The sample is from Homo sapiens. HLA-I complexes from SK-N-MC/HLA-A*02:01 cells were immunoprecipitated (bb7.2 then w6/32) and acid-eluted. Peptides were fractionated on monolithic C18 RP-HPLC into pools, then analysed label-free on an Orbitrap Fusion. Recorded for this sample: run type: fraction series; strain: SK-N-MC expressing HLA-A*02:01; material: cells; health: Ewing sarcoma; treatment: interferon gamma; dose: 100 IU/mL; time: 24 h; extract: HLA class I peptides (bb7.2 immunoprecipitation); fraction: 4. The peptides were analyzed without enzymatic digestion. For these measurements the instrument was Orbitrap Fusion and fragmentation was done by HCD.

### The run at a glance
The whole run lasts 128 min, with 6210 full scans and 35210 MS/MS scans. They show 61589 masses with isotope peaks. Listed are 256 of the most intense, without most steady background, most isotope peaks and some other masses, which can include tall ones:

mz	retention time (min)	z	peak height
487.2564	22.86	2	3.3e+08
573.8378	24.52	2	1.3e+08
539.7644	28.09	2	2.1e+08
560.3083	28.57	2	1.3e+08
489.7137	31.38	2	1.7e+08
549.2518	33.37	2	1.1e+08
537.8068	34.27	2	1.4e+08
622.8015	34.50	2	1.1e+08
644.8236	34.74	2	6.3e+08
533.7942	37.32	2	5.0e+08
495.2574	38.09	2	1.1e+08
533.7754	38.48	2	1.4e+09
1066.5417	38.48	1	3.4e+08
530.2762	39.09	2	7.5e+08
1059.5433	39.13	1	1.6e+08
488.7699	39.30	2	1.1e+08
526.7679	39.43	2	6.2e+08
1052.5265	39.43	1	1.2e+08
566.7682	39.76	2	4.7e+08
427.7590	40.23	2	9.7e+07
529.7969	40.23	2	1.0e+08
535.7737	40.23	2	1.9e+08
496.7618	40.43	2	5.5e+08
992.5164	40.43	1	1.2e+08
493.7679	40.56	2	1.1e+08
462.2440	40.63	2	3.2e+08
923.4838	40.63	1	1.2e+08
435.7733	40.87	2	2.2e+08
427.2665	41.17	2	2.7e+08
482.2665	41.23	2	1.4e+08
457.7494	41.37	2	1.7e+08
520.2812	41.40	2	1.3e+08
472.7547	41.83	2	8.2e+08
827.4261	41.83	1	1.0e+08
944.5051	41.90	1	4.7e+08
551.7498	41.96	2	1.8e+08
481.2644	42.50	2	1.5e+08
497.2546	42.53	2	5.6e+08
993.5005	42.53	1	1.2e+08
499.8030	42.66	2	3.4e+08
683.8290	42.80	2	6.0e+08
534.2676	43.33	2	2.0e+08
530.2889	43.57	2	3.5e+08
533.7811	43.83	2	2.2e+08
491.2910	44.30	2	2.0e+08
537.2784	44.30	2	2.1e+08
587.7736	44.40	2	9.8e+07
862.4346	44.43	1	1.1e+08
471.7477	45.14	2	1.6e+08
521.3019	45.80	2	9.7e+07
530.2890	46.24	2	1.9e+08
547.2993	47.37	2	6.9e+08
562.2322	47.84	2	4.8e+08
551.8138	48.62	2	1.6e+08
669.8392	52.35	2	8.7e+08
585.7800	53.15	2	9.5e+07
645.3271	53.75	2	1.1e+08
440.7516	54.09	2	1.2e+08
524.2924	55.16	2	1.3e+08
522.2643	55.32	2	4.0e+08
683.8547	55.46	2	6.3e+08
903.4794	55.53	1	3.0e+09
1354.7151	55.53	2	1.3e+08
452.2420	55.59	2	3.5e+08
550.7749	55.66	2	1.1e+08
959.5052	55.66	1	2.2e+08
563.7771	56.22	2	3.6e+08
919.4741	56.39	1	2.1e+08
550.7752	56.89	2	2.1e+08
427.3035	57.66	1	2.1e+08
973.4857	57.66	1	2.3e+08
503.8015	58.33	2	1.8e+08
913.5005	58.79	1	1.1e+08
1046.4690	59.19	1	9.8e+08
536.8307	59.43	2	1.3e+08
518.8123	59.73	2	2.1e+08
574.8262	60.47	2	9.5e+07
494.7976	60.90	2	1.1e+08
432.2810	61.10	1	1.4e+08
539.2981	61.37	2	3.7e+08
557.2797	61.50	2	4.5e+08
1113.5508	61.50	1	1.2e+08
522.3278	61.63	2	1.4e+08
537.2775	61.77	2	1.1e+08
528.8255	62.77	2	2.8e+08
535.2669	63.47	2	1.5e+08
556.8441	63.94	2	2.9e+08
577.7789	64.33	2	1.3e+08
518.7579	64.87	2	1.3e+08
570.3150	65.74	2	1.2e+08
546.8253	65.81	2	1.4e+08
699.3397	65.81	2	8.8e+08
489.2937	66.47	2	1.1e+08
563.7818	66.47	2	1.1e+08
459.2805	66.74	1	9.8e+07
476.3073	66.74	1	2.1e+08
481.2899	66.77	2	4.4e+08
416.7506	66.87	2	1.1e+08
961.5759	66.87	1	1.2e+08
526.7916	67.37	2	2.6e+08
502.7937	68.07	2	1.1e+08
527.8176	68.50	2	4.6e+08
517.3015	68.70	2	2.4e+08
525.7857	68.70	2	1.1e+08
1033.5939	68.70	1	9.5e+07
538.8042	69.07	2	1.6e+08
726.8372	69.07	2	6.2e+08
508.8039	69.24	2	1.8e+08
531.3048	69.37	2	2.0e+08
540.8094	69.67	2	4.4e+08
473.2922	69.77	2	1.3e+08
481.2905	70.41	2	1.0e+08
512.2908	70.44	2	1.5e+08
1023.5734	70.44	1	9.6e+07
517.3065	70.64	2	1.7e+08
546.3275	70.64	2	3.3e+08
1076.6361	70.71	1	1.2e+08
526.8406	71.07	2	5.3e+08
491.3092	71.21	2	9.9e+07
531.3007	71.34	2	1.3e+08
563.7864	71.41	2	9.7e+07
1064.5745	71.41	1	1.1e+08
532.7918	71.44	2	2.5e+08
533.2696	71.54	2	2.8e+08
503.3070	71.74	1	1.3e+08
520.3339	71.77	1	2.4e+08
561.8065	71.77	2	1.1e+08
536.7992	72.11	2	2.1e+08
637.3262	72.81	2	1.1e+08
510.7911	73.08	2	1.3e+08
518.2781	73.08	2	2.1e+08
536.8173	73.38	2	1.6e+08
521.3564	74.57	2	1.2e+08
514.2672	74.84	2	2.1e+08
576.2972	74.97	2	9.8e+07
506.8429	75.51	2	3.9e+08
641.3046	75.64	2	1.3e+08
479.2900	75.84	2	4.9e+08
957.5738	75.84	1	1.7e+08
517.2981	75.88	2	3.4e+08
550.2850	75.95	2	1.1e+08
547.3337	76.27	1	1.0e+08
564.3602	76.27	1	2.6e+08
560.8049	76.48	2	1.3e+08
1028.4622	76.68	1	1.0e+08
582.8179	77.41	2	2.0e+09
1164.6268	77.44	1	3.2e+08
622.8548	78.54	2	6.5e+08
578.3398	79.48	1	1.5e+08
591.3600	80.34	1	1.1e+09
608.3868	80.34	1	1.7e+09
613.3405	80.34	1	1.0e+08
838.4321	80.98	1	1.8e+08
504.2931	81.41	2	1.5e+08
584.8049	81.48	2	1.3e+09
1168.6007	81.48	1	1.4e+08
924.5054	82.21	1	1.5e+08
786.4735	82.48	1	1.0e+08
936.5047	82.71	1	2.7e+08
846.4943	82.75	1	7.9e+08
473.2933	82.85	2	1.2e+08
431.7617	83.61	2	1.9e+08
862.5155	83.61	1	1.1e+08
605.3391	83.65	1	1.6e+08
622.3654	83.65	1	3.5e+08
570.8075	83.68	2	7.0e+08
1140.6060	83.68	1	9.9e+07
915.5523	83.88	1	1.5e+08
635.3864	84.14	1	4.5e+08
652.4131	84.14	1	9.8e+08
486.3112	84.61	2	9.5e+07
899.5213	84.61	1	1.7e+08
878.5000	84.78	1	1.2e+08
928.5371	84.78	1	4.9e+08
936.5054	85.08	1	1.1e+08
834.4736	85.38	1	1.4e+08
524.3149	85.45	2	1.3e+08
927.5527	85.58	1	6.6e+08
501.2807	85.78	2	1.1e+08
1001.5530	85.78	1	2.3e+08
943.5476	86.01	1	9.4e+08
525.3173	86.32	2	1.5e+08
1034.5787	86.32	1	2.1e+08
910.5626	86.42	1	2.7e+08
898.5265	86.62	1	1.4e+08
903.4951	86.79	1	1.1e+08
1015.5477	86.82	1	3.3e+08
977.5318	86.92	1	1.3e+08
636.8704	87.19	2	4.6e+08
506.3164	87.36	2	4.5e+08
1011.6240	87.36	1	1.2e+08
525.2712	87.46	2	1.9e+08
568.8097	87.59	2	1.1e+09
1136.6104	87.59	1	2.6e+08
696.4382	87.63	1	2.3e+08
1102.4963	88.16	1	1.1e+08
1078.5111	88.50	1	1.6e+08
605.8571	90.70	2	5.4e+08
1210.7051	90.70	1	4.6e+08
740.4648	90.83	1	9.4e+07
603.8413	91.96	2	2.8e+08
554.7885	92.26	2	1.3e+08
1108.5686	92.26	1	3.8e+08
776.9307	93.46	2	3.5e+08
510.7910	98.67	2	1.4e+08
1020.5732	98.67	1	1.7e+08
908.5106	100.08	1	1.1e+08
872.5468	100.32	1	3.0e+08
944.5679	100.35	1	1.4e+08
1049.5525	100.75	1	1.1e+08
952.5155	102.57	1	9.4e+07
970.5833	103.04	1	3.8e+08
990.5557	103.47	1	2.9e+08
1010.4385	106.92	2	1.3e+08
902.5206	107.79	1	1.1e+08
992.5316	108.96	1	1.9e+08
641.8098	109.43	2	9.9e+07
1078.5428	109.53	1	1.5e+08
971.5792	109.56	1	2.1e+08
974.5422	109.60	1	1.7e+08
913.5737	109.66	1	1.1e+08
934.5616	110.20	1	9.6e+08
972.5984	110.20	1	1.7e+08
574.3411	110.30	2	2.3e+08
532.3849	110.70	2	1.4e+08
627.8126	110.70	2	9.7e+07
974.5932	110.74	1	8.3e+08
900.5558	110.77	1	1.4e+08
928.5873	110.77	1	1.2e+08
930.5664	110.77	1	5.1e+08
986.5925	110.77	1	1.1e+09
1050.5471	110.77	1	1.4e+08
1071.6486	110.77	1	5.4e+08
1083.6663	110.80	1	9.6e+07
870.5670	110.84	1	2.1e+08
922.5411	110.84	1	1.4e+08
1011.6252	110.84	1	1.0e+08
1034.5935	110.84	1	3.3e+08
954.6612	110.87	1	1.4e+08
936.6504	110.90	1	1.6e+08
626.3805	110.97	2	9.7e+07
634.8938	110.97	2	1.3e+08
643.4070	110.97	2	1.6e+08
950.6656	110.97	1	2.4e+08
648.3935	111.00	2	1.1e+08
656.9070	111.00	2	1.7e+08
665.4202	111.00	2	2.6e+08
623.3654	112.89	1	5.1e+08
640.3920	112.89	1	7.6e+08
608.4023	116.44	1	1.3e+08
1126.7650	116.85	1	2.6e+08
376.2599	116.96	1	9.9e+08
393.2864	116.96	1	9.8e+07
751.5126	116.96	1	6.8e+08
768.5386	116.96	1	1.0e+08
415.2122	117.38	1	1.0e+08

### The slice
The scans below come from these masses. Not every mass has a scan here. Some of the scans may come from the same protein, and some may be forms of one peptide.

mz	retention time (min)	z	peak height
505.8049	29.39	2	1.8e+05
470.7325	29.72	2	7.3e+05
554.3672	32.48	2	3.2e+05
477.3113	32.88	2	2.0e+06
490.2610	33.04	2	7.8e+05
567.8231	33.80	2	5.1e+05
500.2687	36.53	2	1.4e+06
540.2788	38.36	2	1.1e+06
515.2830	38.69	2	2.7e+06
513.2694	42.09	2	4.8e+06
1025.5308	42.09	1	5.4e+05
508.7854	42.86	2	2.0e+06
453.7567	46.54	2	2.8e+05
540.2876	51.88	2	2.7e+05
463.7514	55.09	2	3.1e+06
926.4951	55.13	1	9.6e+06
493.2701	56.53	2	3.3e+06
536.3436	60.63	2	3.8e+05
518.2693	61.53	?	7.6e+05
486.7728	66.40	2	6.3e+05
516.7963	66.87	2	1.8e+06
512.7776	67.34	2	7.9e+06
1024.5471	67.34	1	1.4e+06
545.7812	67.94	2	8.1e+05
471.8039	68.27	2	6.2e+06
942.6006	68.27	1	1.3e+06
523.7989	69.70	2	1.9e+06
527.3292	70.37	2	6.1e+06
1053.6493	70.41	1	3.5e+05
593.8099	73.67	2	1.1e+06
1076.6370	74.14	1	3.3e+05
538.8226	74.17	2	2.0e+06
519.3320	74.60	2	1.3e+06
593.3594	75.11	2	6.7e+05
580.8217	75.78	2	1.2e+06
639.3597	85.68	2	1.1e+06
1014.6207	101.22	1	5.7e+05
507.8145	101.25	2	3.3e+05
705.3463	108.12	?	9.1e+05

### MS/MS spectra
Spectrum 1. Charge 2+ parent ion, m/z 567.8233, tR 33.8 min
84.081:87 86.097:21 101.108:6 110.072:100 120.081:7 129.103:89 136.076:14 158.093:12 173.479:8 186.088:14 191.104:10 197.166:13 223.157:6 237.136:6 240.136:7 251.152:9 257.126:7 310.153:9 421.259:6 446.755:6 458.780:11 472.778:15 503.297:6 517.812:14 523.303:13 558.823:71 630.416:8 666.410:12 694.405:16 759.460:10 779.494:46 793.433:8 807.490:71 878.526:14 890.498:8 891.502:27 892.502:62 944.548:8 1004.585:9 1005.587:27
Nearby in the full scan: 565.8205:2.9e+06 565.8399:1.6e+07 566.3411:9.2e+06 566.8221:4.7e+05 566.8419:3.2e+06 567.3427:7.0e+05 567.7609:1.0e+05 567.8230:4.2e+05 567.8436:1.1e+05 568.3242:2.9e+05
First choice: NAAPRIALHTA (99%)
From: Origin recognition complex subunit 3 (ORC3, Q9UBD5)
Peaks accounted for:
110.072 Imm-H
558.823 precursor-H2O++
807.490 b8+
779.494 a8+
86.097 Imm-L/I
694.405 b7+
472.778 b9++
878.526 y8+
186.088 b2+
523.303 b10++
666.410 a7+
158.093 a2+
191.104 y2+
251.152 internal LH
310.153 y3-H2O+
944.548 b9+
240.136 internal AAP
257.126 b3+
223.157 internal LH-CO

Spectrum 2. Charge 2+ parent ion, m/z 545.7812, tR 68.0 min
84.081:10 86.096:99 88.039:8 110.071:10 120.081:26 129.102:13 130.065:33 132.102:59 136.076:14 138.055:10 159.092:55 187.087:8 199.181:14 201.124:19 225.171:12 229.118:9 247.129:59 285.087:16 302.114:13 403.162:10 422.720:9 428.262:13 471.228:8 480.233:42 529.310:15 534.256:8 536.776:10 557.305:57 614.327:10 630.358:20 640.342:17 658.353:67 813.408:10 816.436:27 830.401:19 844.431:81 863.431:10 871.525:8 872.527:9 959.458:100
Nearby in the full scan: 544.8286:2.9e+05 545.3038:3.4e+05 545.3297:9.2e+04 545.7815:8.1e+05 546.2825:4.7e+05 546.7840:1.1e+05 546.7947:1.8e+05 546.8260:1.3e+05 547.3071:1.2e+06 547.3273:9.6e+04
First choice: RLSAETWDL (99%)
From: G-protein-signaling modulator 1 (GPSM1, Q86YR5)
Peaks accounted for:
959.458 b8+
86.096 Imm-L/I
844.431 b7+
658.353 b6+
247.129 y2+
132.102 y1+
557.305 b5+
159.092 Imm-W
480.233 b8++
816.436 a7+
630.358 a6+
201.124 internal LS
640.342 b6-H2O+
529.310 a5+
428.262 b4+
302.114 internal WD
536.776 precursor-H2O++
403.162 internal TWD
229.118 y2-H2O+
422.720 b7++
88.039 Imm-D
471.228 b8-H2O++
534.256 y4+

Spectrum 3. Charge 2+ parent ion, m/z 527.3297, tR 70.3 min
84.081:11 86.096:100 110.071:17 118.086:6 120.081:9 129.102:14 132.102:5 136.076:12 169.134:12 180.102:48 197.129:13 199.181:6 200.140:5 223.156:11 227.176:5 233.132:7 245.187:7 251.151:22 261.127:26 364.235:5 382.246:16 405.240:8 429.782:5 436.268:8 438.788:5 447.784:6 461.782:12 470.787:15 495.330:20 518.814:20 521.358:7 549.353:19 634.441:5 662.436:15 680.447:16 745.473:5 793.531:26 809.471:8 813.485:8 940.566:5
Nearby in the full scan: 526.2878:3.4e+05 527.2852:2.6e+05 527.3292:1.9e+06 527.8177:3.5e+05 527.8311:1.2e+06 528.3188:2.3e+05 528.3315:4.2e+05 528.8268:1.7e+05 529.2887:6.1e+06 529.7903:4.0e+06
First choice: IM[Oxidation]LGKIHLL (99%)
From: BBSome complex member BBS4 (BBS4, Q96RK4)
Peaks accounted for:
86.096 Imm-L/I
261.127 b2+
793.531 y7+
251.151 internal IH
518.814 precursor-NH3++
495.330 y4+
110.071 Imm-H
382.246 y3+
680.447 y6+
470.787 y8++
197.129 b2-CH4SO+
461.782 b8++
223.156 internal IH-CO
84.081 Imm-K-NH3
809.471 b7+
436.268 internal GKIH
405.240 b7++
245.187 y2+
233.132 a2+
132.102 y1+
438.788 y8-CH4SO++
364.235 y3-H2O+
227.176 y2-H2O+
940.566 y8+
745.473 b7-CH4SO+

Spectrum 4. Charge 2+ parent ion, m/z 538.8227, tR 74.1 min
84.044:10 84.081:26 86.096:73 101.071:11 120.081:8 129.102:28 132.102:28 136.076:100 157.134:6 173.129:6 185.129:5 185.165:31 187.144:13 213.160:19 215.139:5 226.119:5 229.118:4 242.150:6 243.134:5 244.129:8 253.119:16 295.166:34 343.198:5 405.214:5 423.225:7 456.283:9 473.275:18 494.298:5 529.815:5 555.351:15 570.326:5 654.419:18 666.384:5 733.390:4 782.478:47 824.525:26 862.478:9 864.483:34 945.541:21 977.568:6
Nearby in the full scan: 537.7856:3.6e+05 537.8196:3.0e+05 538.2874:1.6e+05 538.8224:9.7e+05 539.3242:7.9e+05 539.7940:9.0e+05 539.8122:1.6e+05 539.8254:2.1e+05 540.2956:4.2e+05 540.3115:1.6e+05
First choice: VLDKVVQYL (99%)
From: Small G protein signaling modulator 2 (SGSM2, O43147)
Peaks accounted for:
136.076 Imm-Y
86.096 Imm-L/I
782.478 b7+
295.166 y2+
864.483 y7+
185.165 a2+
132.102 y1+
84.081 Imm-K-NH3
945.541 b8+
213.160 b2+
473.275 b8++
654.419 b6+
555.351 b5+
101.071 Imm-Q
84.044 Imm-Q-NH3
456.283 b4+
244.129 internal DK
423.225 y3+
977.568 y8+
405.214 y3-H2O+
529.815 precursor-H2O++
343.198 internal DKV
229.118 internal LD

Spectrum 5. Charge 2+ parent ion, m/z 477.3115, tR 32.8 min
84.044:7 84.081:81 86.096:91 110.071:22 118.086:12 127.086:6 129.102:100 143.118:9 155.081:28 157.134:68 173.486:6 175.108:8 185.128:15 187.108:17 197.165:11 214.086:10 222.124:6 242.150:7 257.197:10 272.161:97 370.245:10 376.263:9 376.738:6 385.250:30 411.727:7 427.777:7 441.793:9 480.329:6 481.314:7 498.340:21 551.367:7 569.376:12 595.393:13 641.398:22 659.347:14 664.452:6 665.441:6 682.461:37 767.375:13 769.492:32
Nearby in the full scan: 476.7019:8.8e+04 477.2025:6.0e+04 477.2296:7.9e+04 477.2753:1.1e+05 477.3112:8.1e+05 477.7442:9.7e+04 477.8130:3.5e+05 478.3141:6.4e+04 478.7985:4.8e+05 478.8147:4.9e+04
First choice: ALKKQLPGV (99%)
From: Poly [ADP-ribose] polymerase 1 (PARP1, P09874)
Peaks accounted for:
272.161 y3+
86.096 Imm-L/I
84.081 Imm-K-NH3
157.134 a2+
682.461 b6+
769.492 y7+
155.081 internal PG
641.398 y6+
498.340 internal LKKQ
185.128 b2+
118.086 y1+
569.376 b5+
257.197 internal KK
370.245 internal KQL
441.793 y8++
175.108 y2+
242.150 internal QL
551.367 b5-H2O+
84.044 Imm-Q-NH3
127.086 internal PG-CO
664.452 b6-H2O+
376.738 y7-NH3++
665.441 b6-NH3+

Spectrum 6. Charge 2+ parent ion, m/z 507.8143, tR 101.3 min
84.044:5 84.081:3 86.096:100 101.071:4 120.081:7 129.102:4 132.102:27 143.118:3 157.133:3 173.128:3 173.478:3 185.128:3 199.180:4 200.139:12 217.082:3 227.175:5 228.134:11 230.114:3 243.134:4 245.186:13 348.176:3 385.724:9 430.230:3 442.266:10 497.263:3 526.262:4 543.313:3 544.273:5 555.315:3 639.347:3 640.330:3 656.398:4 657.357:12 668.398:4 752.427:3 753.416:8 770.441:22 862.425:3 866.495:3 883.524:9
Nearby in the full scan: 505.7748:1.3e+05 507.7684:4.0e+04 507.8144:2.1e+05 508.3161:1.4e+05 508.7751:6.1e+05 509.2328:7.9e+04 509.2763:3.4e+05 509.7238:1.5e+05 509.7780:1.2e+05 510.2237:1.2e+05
First choice: QLTSNLLLI (90%)
From: Hypoxia-inducible factor 1-alpha inhibitor (HIF1AN, Q9NWT6)
Peaks accounted for:
86.096 Imm-L/I
132.102 y1+
770.441 b7+
245.186 y2+
657.357 b6+
200.139 internal NL-CO
228.134 internal NL
883.524 b8+
753.416 b7-NH3+
227.175 y2-H2O+
84.044 Imm-Q-NH3
544.273 b5+
101.071 a1+
526.262 b5-H2O+
639.347 b6-H2O+
640.330 b6-NH3+
430.230 b4+
752.427 b7-H2O+
866.495 b8-NH3+

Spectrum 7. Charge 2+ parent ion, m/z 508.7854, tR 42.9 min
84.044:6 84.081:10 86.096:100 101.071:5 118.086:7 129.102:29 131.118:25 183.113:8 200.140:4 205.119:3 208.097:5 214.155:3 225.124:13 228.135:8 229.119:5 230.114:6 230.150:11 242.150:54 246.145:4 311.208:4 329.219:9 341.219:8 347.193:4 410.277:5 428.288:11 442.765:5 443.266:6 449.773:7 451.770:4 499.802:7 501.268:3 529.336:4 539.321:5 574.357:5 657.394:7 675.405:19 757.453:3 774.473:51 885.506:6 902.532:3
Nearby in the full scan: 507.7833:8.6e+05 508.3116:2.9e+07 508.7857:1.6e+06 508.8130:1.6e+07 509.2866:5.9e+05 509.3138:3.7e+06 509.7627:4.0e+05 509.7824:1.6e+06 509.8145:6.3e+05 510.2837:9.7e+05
First choice: unknown

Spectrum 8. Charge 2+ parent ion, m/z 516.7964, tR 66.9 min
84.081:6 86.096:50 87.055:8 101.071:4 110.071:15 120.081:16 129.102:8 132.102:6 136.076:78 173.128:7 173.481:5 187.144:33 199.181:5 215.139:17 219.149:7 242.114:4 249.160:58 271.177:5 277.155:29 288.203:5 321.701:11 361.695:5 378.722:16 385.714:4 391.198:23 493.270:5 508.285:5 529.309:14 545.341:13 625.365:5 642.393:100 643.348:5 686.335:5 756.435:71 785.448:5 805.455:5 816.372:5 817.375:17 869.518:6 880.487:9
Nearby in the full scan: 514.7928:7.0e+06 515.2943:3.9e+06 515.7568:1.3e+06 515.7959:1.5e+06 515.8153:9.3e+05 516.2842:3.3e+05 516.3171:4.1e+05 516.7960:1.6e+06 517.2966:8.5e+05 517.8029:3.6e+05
First choice: YLNPGSIRL (99%)
From: Probable ATP-dependent RNA helicase DDX20 (DDX20, Q9UHI6)
Peaks accounted for:
642.393 y6+
136.076 Imm-Y
756.435 y7+
249.160 a2+
86.096 Imm-L/I
277.155 b2+
391.198 b3+
378.722 y7++
545.341 y5+
321.701 y6++
87.055 Imm-N
869.518 y8+
132.102 y1+
625.365 y6-NH3+
508.285 precursor-NH3++
288.203 y2+
271.177 y2-NH3+
242.114 internal PGS

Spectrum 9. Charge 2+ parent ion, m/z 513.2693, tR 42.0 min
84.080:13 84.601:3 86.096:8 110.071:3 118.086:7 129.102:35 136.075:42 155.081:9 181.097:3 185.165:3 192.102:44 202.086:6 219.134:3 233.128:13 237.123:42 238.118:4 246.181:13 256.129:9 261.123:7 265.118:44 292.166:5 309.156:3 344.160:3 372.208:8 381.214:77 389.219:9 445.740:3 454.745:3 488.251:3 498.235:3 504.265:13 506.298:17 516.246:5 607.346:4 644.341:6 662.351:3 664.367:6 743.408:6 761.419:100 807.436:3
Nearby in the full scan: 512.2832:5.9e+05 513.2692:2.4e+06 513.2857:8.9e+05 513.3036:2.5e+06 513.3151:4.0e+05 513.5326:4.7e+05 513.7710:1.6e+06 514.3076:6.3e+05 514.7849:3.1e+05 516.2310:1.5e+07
First choice: YTPGTPYKV (99%)
From: Myelin-associated neurite-outgrowth inhibitor (FAM168B, A1KXE4)
Peaks accounted for:
761.419 y7+
381.214 y7++
265.118 b2+
237.123 a2+
136.075 Imm-Y
506.298 y4+
246.181 y2+
84.080 Imm-K-NH3
504.265 precursor-H2O++
233.128 internal PY-CO
389.219 internal PYK
155.081 internal PG
256.129 internal TPG
372.208 y7-H2O++
118.086 y1+
261.123 internal PY
664.367 y6+
743.408 y7-H2O+
644.341 internal PGTPYK
292.166 internal YK
516.246 internal PGTPY
238.118 internal TPG-H2O
607.346 y5+
344.160 b3-H2O+

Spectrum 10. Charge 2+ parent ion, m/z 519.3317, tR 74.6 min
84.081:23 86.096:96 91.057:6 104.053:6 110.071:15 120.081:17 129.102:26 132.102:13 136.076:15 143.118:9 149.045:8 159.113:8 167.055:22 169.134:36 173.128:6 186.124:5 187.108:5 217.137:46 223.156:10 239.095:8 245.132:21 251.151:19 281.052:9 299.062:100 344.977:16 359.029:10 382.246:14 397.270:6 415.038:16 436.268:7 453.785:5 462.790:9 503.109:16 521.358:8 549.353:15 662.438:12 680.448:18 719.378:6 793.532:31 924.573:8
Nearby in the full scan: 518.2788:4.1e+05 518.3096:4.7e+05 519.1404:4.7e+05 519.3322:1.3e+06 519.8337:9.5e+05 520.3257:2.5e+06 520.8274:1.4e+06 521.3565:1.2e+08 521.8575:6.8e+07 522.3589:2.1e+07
Relative to scan 3, this peptide measures about 16.00 Da lighter. The peaks in common include scan 3's y1+, y3+, y6+ and y7+. Moved by the same mass, divided by the ion's charge: that scan's b2+ to 245.132, b8++ to 453.785, y8+ to 924.573, y8++ to 462.790.
First choice: IMLGKIHLL (99%)
From: BBSome complex member BBS4 (BBS4, Q96RK4)
Peaks accounted for:
86.096 Imm-L/I
217.137 a2+
793.532 y7+
84.081 Imm-K-NH3
245.132 b2+
680.448 y6+
110.071 Imm-H
382.246 y3+
132.102 y1+
462.790 y8++
924.573 y8+
436.268 internal GKIH
104.053 Imm-M
397.270 y7++
453.785 b8++

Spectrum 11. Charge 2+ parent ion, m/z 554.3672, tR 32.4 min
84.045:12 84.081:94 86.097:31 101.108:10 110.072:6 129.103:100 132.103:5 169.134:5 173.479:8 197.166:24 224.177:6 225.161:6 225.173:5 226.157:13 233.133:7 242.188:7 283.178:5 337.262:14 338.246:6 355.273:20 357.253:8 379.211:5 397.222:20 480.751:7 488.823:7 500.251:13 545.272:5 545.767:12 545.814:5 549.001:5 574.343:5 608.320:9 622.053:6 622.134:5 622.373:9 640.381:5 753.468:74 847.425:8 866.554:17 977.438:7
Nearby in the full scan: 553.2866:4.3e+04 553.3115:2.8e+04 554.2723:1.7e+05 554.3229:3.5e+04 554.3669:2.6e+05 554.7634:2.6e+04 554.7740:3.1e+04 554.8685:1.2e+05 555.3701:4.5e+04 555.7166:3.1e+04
First choice: KLIPGKNPKI (90%)
From: Guanylate-binding protein 4 (GBP4, Q96PP9)
Peaks accounted for:
84.081 Imm-K-NH3
753.468 y7+
86.097 Imm-L/I
355.273 b3+
397.222 internal PGKN
866.554 y8+
337.262 b3-H2O+
101.108 a1+
622.373 internal PGKNPK
357.253 y3+
488.823 b9++
242.188 b2+
225.161 b2-NH3+
338.246 b3-NH3+
224.177 b2-H2O+
283.178 internal PGK
132.103 y1+

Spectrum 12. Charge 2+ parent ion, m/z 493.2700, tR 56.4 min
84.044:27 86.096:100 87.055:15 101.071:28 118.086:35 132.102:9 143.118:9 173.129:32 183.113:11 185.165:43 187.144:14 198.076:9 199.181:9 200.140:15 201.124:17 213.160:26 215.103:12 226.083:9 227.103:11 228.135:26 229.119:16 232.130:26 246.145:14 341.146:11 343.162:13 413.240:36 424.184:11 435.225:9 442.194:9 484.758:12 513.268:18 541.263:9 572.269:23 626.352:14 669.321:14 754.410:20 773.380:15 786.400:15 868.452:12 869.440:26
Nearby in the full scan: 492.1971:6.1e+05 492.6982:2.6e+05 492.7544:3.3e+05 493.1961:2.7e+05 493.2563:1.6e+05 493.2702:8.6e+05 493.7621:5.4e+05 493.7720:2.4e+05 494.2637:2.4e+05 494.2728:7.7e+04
First choice: VIADGGIQNV (99%)
From: Inosine-5'-monophosphate dehydrogenase 2 (IMPDH2, P12268)
Peaks accounted for:
86.096 Imm-L/I
185.165 a2+
118.086 y1+
101.071 Imm-Q
84.044 Imm-Q-NH3
232.130 y2+
213.160 b2+
869.440 y9-NH3+
228.135 internal GGI
754.410 b8+
513.268 b6+
773.380 y8+
87.055 Imm-N
626.352 b7+
343.162 y3-NH3+
215.103 y2-NH3+
484.758 precursor-NH3++
868.452 b9+

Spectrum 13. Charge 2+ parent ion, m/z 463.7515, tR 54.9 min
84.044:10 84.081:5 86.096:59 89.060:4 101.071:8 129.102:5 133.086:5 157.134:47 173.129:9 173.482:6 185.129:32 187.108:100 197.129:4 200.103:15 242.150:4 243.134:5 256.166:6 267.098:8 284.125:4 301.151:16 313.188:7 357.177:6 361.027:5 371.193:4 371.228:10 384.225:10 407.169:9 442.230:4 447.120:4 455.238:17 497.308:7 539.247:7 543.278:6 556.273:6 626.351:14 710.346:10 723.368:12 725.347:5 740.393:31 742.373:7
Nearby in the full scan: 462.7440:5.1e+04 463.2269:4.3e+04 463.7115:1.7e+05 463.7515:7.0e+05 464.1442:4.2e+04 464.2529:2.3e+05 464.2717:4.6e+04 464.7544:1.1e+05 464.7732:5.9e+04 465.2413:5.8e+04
First choice: ALAQLENPA (99%)
From: Guanylate-binding protein 4 (GBP4, Q96PP9)
Peaks accounted for:
187.108 y2+
86.096 Imm-L/I
157.134 a2+
185.129 b2+
740.393 b7+
455.238 precursor-NH3++
301.151 y3+
200.103 internal AQ
626.351 b6+
723.368 b7-NH3+
84.044 Imm-E-H2O
384.225 b4+
101.071 Imm-Q
742.373 y7+
313.188 internal LAQ
497.308 b5+
543.278 y5+
256.166 b3+
357.177 internal LEN
725.347 y7-NH3+
243.134 internal LE
284.125 y3-NH3+
242.150 internal QL
442.230 internal AQLE
371.193 internal QLE

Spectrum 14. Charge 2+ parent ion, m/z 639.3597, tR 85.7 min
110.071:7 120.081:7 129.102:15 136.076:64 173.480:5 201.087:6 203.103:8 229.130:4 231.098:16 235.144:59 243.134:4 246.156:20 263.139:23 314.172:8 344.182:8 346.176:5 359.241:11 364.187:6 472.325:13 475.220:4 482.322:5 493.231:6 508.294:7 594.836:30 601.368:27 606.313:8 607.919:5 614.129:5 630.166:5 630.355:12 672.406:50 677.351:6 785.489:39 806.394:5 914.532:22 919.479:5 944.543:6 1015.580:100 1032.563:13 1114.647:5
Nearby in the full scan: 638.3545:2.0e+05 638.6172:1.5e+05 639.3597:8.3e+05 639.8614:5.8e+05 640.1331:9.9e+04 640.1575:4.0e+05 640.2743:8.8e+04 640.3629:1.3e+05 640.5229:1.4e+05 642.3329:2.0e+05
First choice: YVTELAELIRA (99%)
From: Guanylate-binding protein 4 (GBP4, Q96PP9)
Peaks accounted for:
1015.580 y9+
136.076 Imm-Y
235.144 a2+
672.406 y6+
785.489 y7+
594.836 b10++
601.368 y5+
263.139 b2+
914.532 y8+
246.156 y2+
231.098 internal TE
472.325 y4+
1032.563 b9+
630.355 precursor-H2O++
359.241 y3+
606.313 b5+
314.172 internal ELA
203.103 internal TE-CO
344.182 internal TEL
508.294 y9++
677.351 b6+
364.187 b3+
493.231 b4+
201.087 internal AE
1114.647 y10+
919.479 b8+
806.394 b7+
346.176 b3-H2O+
243.134 internal EL
475.220 b4-H2O+
229.130 y2-NH3+

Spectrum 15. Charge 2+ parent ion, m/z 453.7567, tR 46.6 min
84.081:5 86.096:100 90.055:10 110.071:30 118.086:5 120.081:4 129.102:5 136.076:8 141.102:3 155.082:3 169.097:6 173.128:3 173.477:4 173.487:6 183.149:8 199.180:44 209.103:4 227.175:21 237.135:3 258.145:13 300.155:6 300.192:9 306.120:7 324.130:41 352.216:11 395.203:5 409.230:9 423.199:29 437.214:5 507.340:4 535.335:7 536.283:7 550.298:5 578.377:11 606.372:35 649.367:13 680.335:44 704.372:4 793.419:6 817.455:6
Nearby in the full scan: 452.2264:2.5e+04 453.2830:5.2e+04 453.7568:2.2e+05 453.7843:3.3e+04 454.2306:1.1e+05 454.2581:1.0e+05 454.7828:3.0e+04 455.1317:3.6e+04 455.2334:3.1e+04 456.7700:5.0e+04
First choice: LIDAHVPAA (99%)
From: Pleckstrin homology domain-containing family G member 2 (PLEKHG2, Q9H7P9)
Peaks accounted for:
86.096 Imm-L/I
680.335 y7+
199.180 a2+
324.130 internal DAH
110.071 Imm-H
423.199 internal DAHV
227.175 b2+
258.145 y3+
649.367 b6+
90.055 y1+
409.230 b8++
793.419 y8+
169.097 internal PA
817.455 b8+
300.155 internal IDA
437.214 internal IDAH
550.298 b5+
209.103 internal AH
141.102 internal PA-CO
237.135 internal HV

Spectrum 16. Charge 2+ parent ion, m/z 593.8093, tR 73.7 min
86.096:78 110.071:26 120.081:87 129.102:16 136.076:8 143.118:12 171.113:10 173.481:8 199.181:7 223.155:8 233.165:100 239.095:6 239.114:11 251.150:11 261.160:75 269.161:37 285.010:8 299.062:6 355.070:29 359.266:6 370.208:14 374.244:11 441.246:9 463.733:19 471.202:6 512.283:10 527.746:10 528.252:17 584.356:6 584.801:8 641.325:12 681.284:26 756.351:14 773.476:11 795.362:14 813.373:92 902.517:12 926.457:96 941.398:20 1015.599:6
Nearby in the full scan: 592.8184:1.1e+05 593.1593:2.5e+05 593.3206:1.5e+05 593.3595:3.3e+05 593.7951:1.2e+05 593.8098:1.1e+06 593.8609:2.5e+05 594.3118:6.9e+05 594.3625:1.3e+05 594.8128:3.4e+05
First choice: FLIGDEAATHL (99%)
From: Mannose-6-phosphate isomerase (MPI, P34949)
Peaks accounted for:
233.165 a2+
926.457 y9+
813.373 y8+
120.081 Imm-F
86.096 Imm-L/I
261.160 b2+
269.161 y2+
110.071 Imm-H
463.733 y9++
756.351 y7+
795.362 y8-H2O+
370.208 y3+
143.118 internal IG-CO
641.325 y6+
251.150 y2-H2O+
239.114 internal TH
374.244 b3+
512.283 y5+
171.113 internal IG
441.246 y4+
584.801 precursor-H2O++

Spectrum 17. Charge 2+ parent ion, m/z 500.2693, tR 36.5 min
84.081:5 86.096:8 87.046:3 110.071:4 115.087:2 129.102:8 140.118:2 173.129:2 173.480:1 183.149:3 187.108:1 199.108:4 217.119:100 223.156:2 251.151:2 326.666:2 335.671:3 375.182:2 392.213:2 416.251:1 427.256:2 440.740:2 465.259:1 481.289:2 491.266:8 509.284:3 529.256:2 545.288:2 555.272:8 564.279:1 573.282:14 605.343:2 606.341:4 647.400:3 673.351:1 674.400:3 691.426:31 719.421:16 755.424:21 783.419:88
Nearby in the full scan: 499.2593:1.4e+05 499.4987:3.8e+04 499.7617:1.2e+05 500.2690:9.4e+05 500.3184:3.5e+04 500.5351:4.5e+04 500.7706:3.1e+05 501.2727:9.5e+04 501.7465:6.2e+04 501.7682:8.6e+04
First choice: RM[Oxidation]APTPIPT (85%)
From: Drebrin (DBN1, Q16643)
Peaks accounted for:
217.119 y2+
783.419 b7+
755.424 a7+
719.421 b7-CH4SO+
573.282 b5+
555.272 b5-H2O+
86.096 Imm-L/I
491.266 precursor-H2O++
199.108 y2-H2O+
606.341 b6-CH4SO+
335.671 b6++
509.284 b5-CH4SO+
375.182 b3+
440.740 b8++
392.213 b7++
326.666 b6-H2O++
545.288 a5+
427.256 y4+

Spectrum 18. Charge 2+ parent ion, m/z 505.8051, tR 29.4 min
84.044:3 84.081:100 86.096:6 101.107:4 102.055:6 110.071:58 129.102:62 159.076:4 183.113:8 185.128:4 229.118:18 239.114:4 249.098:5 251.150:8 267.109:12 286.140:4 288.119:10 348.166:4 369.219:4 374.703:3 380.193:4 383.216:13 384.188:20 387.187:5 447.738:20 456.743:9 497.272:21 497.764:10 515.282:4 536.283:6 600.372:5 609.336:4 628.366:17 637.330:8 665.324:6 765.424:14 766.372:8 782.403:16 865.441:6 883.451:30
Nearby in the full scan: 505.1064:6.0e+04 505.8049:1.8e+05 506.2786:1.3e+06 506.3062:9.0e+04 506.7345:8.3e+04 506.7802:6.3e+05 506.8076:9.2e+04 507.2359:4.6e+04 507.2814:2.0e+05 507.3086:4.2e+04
First choice: unknown
Seems to contain ions of: KTGEVLHEV [z=2] - y3+ 384.188, y4+ 497.272, b5+ 515.282, b6+ 628.366, b7+ 765.424, y7+ 782.403, y8+ 883.451

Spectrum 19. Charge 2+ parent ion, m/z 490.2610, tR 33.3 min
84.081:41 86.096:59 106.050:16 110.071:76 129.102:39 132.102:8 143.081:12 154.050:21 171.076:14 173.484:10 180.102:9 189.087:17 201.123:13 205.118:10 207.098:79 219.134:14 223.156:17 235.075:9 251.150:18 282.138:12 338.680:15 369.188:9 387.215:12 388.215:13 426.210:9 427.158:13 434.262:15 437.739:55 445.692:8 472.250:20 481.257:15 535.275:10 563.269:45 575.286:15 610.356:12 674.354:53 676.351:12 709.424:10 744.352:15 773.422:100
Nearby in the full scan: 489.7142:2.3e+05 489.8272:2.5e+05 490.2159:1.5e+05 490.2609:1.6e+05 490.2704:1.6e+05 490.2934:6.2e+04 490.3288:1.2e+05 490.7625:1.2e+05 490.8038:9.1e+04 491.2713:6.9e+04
First choice: KM[Oxidation]IDAVVTS (99%)
From: Protein PAT1 homolog 1 (PATL1, Q86TB9)
Peaks accounted for:
773.422 b7+
207.098 y2+
86.096 Imm-L/I
437.739 b8++
674.354 b6+
84.081 Imm-K-NH3
189.087 y2-H2O+
106.050 y1+
481.257 precursor-H2O++
575.286 b5+
201.123 internal VT
610.356 b6-CH4SO+
387.215 b7++
709.424 b7-CH4SO+

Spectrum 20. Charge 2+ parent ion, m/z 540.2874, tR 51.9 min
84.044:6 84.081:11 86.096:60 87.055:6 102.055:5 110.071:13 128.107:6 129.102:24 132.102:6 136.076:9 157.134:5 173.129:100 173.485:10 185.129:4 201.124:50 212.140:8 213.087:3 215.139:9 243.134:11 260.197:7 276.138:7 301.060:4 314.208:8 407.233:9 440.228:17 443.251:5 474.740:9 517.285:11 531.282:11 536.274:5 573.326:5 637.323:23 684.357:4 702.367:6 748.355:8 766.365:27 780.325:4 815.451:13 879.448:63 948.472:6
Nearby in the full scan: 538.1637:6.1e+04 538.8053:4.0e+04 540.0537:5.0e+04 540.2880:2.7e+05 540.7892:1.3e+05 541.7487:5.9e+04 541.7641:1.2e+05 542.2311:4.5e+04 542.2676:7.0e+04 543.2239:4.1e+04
First choice: SILETEM[Oxidation]KI (99%)
From: Transcriptional protein SWT1 (SWT1, Q5T5J6)
Peaks accounted for:
173.129 a2+
879.448 y7+
86.096 Imm-L/I
201.124 b2+
766.365 y6+
637.323 y5+
440.228 y7++
815.451 y7-CH4SO+
243.134 internal LE
84.081 Imm-K-NH3
531.282 precursor-H2O++
215.139 internal LE-CO
474.740 b8++
407.233 y3+
314.208 b3+
748.355 y6-H2O+
260.197 y2+
276.138 internal M[Oxidation]K
702.367 y6-CH4SO+
84.044 Imm-E-H2O
948.472 b8+
132.102 y1+
536.274 y4+
573.326 y5-CH4SO+
102.055 Imm-E
443.251 b4+

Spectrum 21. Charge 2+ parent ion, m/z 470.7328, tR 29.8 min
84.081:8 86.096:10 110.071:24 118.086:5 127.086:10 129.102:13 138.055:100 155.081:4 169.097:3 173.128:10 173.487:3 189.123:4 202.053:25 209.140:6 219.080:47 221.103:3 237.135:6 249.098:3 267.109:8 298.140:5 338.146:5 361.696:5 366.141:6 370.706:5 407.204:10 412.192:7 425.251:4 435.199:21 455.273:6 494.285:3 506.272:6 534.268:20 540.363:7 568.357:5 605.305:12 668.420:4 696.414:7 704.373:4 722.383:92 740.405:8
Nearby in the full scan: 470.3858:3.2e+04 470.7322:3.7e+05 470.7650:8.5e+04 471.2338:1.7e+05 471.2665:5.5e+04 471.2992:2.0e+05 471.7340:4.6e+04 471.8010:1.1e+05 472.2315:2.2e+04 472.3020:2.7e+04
First choice: AM[Oxidation]PAEHVAV (99%)
From: Probable ATP-dependent RNA helicase DDX20 (DDX20, Q9UHI6)
Peaks accounted for:
722.383 y7+
219.080 b2+
110.071 Imm-H
435.199 internal PAEH
534.268 internal PAEHV
605.305 internal PAEHVA
412.192 b8++
118.086 y1+
298.140 internal PAE
338.146 internal AEH
361.696 y7++
155.081 b2-CH4SO+
425.251 y4+
189.123 y2+
704.373 y7-H2O+

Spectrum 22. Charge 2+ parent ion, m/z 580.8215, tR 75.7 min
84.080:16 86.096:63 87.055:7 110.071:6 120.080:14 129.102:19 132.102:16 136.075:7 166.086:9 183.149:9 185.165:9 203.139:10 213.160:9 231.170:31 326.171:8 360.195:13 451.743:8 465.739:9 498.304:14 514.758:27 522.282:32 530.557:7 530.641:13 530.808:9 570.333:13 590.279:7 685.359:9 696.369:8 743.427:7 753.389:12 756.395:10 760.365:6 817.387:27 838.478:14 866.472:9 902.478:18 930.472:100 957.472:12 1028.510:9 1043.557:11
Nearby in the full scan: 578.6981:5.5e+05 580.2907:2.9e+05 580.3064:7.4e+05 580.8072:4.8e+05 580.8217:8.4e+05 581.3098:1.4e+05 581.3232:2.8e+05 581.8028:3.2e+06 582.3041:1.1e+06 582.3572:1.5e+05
First choice: RLLDM[Oxidation]DGIIV (99%)
From: Eukaryotic translation initiation factor 3 subunit A (EIF3A, Q14152)
Peaks accounted for:
930.472 b8+
86.096 Imm-L/I
522.282 b9++
231.170 y2+
817.387 b7+
902.478 a8+
498.304 b4+
753.389 b7-CH4SO+
1043.557 b9+
213.160 y2-H2O+
465.739 b8++
866.472 b8-CH4SO+
696.369 b6-CH4SO+
760.365 b6+

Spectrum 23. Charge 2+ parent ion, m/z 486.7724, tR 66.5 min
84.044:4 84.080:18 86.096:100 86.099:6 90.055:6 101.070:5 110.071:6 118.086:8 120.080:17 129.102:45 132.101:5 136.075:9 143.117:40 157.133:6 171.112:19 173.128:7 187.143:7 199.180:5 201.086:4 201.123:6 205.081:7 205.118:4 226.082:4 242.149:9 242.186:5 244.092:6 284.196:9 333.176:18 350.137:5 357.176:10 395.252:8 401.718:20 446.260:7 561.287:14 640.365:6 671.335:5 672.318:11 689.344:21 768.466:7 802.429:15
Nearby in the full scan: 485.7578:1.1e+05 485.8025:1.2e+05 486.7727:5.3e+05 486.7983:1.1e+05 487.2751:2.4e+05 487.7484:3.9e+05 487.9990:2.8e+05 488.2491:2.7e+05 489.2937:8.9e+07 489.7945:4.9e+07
First choice: GLLQDIKDA (99%)
From: E3 ubiquitin-protein ligase TRIM11 (TRIM11, Q96F44)
Peaks accounted for:
86.096 Imm-L/I
143.117 a2+
689.344 y6+
401.718 y7++
171.112 b2+
333.176 y3+
84.080 Imm-K-NH3
802.429 y7+
561.287 y5+
672.318 y6-NH3+
357.176 internal LQD
284.196 b3+
242.149 internal LQ
205.081 y2+
446.260 y4+
768.466 b7+
90.055 y1+
640.365 b6+
244.092 internal QD
101.070 Imm-Q
242.186 internal IK
671.335 y6-H2O+
84.044 Imm-Q-NH3

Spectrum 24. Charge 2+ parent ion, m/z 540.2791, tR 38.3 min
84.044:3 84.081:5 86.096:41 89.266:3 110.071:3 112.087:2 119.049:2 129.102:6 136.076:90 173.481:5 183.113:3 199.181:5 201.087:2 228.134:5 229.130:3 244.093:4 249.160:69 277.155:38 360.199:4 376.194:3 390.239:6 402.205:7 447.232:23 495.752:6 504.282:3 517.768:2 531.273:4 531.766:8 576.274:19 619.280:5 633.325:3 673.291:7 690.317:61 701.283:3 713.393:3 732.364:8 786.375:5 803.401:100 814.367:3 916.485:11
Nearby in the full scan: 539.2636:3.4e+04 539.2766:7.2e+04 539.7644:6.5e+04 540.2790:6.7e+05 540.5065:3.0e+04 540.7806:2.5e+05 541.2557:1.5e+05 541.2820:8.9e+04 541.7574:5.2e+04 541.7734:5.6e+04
First choice: YLLNESNRA (99%)
From: Histone-lysine N-methyltransferase NSD3 (NSD3, Q9BZ95)
Peaks accounted for:
803.401 y7+
136.076 Imm-Y
249.160 a2+
690.317 y6+
86.096 Imm-L/I
277.155 b2+
447.232 y4+
576.274 y5+
916.485 y8+
531.766 precursor-NH3++
673.291 y6-NH3+
402.205 y7++
390.239 b3+
495.752 b8++
786.375 y7-NH3+
228.134 internal LN
360.199 y3+
244.093 internal NE
531.273 precursor-H2O++
229.130 y2-NH3+
633.325 b5+
84.044 Imm-E-H2O
504.282 b4+
112.087 Imm-R-NH3

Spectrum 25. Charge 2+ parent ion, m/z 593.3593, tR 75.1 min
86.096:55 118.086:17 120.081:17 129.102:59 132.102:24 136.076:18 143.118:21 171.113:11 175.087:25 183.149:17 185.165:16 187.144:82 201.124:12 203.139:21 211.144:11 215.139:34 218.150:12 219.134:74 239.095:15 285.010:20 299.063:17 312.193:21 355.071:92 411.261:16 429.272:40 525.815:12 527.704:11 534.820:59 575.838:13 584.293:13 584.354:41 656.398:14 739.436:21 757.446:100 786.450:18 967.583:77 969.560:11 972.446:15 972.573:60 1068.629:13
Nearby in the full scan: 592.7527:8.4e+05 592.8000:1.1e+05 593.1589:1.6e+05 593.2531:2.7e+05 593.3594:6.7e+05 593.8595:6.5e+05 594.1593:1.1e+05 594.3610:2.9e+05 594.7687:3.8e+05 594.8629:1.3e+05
First choice: KVLSVETPLSI (90%)
From: Mannose-6-phosphate isomerase (MPI, P34949)
Peaks accounted for:
757.446 b7+
967.583 b9+
219.134 y2+
86.096 Imm-L/I
584.354 precursor-H2O++
429.272 y4+
132.102 y1+
739.436 b7-H2O+
312.193 internal TPL
411.261 b4-NH3+
656.398 b6+
201.124 y2-H2O+
211.144 b2-NH3+

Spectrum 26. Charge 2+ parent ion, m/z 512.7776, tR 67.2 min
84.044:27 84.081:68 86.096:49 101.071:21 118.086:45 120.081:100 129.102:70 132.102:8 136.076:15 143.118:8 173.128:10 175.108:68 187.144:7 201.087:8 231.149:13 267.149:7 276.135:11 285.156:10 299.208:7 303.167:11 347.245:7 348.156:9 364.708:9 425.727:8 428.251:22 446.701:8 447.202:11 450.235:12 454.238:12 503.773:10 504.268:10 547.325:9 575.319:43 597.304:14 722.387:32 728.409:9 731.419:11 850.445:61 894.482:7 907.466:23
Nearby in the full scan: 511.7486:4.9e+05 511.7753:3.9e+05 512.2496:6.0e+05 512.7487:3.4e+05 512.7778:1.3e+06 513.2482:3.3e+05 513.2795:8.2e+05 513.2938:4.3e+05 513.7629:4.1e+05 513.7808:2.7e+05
First choice: KVAEFFQGV (99%)
From: Drebrin (DBN1, Q16643)
Peaks accounted for:
120.081 Imm-F
84.081 Imm-K-NH3
175.108 y2+
850.445 b7+
118.086 y1+
575.319 b5+
722.387 b6+
84.044 Imm-E-H2O
907.466 b8+
428.251 b4+
101.071 Imm-Q
597.304 y5+
450.235 y4+
454.238 b8++
303.167 y3+
276.135 internal FQ
503.773 precursor-H2O++
285.156 y3-H2O+
504.268 precursor-NH3++
547.325 a5+
348.156 internal AEF
425.727 b7++
201.087 internal AE
299.208 b3+

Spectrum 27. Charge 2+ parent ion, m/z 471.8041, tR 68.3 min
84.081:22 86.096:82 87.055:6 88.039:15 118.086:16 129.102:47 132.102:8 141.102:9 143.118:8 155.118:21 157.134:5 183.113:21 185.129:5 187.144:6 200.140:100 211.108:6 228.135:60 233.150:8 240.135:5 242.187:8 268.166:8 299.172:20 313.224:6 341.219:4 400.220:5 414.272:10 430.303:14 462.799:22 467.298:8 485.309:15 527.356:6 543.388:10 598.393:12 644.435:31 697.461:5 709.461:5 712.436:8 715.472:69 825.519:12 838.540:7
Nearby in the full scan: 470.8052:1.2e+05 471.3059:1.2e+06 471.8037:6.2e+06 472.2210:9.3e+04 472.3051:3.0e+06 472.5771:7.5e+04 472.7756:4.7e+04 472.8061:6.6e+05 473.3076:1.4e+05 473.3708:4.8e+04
First choice: NLATIKALV (99%)
From: Prostaglandin E2 receptor EP3 subtype (PTGER3, P43115)
Peaks accounted for:
200.140 a2+
86.096 Imm-L/I
715.472 y7+
228.135 b2+
644.435 y6+
84.081 Imm-K-NH3
462.799 precursor-H2O++
299.172 b3+
118.086 y1+
430.303 y4+
825.519 b8+
414.272 internal ATIK
543.388 y5+
712.436 b7+
242.187 internal IK
211.108 b2-NH3+
313.224 internal IKA
87.055 a1+
400.220 b4+
157.134 internal LA-CO
697.461 y7-H2O+
185.129 internal LA

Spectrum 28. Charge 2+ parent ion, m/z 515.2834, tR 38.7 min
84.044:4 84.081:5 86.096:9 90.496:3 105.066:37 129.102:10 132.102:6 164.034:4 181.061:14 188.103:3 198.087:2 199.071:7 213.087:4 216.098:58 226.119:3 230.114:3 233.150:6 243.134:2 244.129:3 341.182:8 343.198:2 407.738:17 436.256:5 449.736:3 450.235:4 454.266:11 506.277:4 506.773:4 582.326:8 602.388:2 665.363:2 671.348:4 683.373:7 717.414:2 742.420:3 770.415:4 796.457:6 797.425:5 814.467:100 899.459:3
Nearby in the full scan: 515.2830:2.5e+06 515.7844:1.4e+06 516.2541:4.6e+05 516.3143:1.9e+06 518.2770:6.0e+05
First choice: SQPDKLQTL (90%) / SQPKEVQTL (5%)
More than one peptide fits the precursor and some of the fragments.
From: Origin recognition complex subunit 1 (ORC1, Q13415)
Peaks accounted for, taking the likeliest candidate:
814.467 y7+
216.098 b2+
407.738 y7++
454.266 internal PDKL
86.096 Imm-L/I
341.182 internal PDK
582.326 internal PDKLQ
683.373 internal PDKLQT
199.071 b2-NH3+
233.150 y2+
796.457 y7-H2O+
132.102 y1+
84.081 Imm-K-NH3
506.773 precursor-NH3++
84.044 Imm-Q-NH3
506.277 precursor-H2O++
213.087 internal PD
244.129 internal DK
230.114 internal QT
226.119 internal QP
188.103 a2+
449.736 b8++
343.198 y3-H2O+
198.087 b2-H2O+
717.414 y6+
602.388 y5+

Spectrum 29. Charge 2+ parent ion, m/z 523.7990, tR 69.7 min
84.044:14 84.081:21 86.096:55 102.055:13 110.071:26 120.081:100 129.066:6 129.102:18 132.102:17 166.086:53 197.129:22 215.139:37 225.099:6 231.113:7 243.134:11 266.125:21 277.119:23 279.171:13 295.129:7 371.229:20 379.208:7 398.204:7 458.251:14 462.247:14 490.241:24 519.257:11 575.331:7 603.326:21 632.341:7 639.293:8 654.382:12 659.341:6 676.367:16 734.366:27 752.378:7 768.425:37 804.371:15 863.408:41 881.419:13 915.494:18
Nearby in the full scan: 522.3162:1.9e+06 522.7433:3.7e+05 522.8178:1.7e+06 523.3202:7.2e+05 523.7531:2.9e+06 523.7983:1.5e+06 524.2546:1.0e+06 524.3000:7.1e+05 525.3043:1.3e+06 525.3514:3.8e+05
First choice: KIEPSVNFL (98%)
From: Vesicular integral-membrane protein VIP36 (LMAN2, Q12907)
Peaks accounted for:
120.081 Imm-F
86.096 Imm-L/I
768.425 b7+
84.081 Imm-K-NH3
371.229 b3+
915.494 b8+
132.102 y1+
676.367 y6+
458.251 b8++
84.044 Imm-E-H2O
279.171 y2+
102.055 Imm-E
654.382 b6+
398.204 internal PSVN
659.341 y6-NH3+

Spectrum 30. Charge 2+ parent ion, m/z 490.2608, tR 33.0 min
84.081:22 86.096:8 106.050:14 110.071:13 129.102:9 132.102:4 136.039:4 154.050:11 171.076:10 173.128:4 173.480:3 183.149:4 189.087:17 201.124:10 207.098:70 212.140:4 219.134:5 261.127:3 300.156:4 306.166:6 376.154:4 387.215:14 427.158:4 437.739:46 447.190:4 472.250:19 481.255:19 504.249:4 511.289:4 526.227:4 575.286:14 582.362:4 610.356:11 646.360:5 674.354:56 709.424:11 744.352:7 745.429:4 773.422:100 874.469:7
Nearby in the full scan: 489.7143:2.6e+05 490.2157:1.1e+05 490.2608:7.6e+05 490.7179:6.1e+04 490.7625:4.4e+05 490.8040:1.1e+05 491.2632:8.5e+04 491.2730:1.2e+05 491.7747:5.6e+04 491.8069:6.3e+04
Same precursor as scan 19 and at about the same time. Recurring here: scan 19's b5+, b6+, b7+, b7++, b8++, y1+ and y2+.
First choice: KM[Oxidation]IDAVVTS (99%)
From: Protein PAT1 homolog 1 (PATL1, Q86TB9)
Peaks accounted for:
773.422 b7+
207.098 y2+
674.354 b6+
437.739 b8++
84.081 Imm-K-NH3
481.255 precursor-H2O++
189.087 y2-H2O+
106.050 y1+
575.286 b5+
387.215 b7++
709.424 b7-CH4SO+
610.356 b6-CH4SO+
201.124 internal VT
86.096 Imm-L/I
874.469 b8+
306.166 y3+
646.360 a6+
173.128 internal VT-CO
745.429 a7+
504.249 b4+
511.289 b5-CH4SO+
447.190 internal M[Oxidation]IDA
212.140 b2-CH4SO+
376.154 internal M[Oxidation]ID
300.156 internal IDA
261.127 internal M[Oxidation]I

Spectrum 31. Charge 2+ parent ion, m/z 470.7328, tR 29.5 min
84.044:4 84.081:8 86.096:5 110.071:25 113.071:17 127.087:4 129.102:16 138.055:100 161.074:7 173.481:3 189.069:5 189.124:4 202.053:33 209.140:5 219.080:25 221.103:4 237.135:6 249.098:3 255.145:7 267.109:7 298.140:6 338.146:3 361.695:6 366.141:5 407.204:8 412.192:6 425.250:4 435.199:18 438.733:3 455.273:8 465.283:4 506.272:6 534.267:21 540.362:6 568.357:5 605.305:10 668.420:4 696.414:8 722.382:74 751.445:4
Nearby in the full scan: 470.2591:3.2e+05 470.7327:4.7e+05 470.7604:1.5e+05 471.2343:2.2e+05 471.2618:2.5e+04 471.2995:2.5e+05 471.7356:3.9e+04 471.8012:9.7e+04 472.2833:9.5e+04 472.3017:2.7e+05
Same precursor as scan 21 and at about the same time. Recurring here: scan 21's b2+, b8++, y2+, y4+, y7+ and y7++.
First choice: AM[Oxidation]PAEHVAV (98%)
From: Probable ATP-dependent RNA helicase DDX20 (DDX20, Q9UHI6)
Peaks accounted for:
722.382 y7+
219.080 b2+
110.071 Imm-H
534.267 internal PAEHV
435.199 internal PAEH
605.305 internal PAEHVA
298.140 internal PAE
412.192 b8++
361.695 y7++
84.044 Imm-E-H2O
425.250 y4+
189.124 y2+
338.146 internal AEH
438.733 precursor-CH4SO++

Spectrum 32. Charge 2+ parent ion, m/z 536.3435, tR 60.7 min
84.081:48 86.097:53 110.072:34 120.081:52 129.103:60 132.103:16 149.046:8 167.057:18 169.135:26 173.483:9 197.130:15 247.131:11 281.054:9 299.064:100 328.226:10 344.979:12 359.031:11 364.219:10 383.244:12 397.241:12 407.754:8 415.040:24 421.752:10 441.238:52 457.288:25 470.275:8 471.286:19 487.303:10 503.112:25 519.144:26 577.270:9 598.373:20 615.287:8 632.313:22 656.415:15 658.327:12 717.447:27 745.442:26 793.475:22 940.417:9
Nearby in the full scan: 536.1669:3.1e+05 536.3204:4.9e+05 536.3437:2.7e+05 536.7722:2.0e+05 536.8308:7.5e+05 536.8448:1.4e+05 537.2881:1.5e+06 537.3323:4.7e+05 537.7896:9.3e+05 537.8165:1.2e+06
First choice: KLNLLETKL (25%) / KLVELTQKL (20%) / KLQTVLEKI (15%)
More than one peptide fits the precursor and some of the fragments.
From: Protein PAT1 homolog 1 (PATL1, Q86TB9), if the peptide is right
Peaks accounted for, taking the likeliest candidate:
86.097 Imm-L/I
84.081 Imm-K-NH3
132.103 y1+

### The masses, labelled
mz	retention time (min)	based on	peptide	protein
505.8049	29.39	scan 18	unknown	-
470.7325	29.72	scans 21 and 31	AM[Oxidation]PAEHVAV	DDX20
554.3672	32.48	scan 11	KLIPGKNPKI	GBP4
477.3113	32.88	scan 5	ALKKQLPGV	PARP1
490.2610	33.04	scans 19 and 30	KM[Oxidation]IDAVVTS	PATL1
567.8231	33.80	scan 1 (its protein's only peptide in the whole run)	NAAPRIALHTA	ORC3 (rests on one peptide)
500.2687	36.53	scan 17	RM[Oxidation]APTPIPT	DBN1
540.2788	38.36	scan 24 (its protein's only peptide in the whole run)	YLLNESNRA	NSD3 (rests on one peptide)
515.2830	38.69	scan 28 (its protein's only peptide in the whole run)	SQPDKLQTL	ORC1 (rests on one peptide)
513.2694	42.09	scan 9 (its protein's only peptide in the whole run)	YTPGTPYKV	FAM168B (rests on one peptide)
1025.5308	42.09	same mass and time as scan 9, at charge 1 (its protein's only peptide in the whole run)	YTPGTPYKV	FAM168B (rests on one peptide)
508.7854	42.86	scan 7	unknown	-
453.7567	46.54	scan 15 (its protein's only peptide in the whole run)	LIDAHVPAA	PLEKHG2 (rests on one peptide)
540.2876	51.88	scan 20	SILETEM[Oxidation]KI	SWT1
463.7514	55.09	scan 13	ALAQLENPA	GBP4
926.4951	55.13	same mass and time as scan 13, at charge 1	ALAQLENPA	GBP4
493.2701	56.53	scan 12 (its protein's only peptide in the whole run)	VIADGGIQNV	IMPDH2 (rests on one peptide)
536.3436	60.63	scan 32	KLNLLETKL (only a guess)	PATL1, if the peptide is right
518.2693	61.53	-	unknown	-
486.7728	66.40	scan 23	GLLQDIKDA	TRIM11
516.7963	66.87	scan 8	YLNPGSIRL	DDX20
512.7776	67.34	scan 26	KVAEFFQGV	DBN1
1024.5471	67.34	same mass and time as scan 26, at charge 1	KVAEFFQGV	DBN1
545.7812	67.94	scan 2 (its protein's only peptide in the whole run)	RLSAETWDL	GPSM1 (rests on one peptide)
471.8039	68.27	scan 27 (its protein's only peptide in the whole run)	NLATIKALV	PTGER3 (rests on one peptide)
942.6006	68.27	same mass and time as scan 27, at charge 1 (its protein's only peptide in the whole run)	NLATIKALV	PTGER3 (rests on one peptide)
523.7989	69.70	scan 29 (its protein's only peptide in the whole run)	KIEPSVNFL	LMAN2 (rests on one peptide)
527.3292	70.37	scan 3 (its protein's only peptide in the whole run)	IM[Oxidation]LGKIHLL	BBS4 (rests on one peptide)
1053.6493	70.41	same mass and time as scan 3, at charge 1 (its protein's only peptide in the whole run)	IM[Oxidation]LGKIHLL	BBS4 (rests on one peptide)
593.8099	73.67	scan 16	FLIGDEAATHL	MPI
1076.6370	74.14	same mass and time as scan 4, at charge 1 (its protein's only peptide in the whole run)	VLDKVVQYL	SGSM2 (rests on one peptide)
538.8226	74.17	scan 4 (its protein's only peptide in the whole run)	VLDKVVQYL	SGSM2 (rests on one peptide)
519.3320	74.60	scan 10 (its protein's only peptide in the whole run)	IMLGKIHLL	BBS4 (rests on one peptide)
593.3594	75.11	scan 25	KVLSVETPLSI	MPI
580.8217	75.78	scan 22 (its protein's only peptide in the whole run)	RLLDM[Oxidation]DGIIV	EIF3A (rests on one peptide)
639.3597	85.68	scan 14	YVTELAELIRA	GBP4
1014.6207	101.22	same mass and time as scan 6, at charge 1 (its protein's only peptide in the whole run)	QLTSNLLLI	HIF1AN (rests on one peptide)
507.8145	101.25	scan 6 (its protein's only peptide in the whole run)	QLTSNLLLI	HIF1AN (rests on one peptide)
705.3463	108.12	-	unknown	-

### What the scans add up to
- Scans 8, 21 and 31: 2 peptides of Probable ATP-dependent RNA helicase DDX20 (DDX20, Q9UHI6). These scans cover residues 17-25 and 199-207 of its 824 residues.
- Scans 11, 13 and 14: 3 peptides of Guanylate-binding protein 4 (GBP4, Q96PP9). These scans cover residues 159-169, 220-229 and 332-340 of its 640 residues.
- Scans 16 and 25: 2 peptides of Mannose-6-phosphate isomerase (MPI, P34949). These scans cover residues 99-109 and 169-179 of its 423 residues.
- Scans 17 and 26: 2 peptides of Drebrin (DBN1, Q16643). These scans cover residues 104-112 and 327-335 of its 649 residues.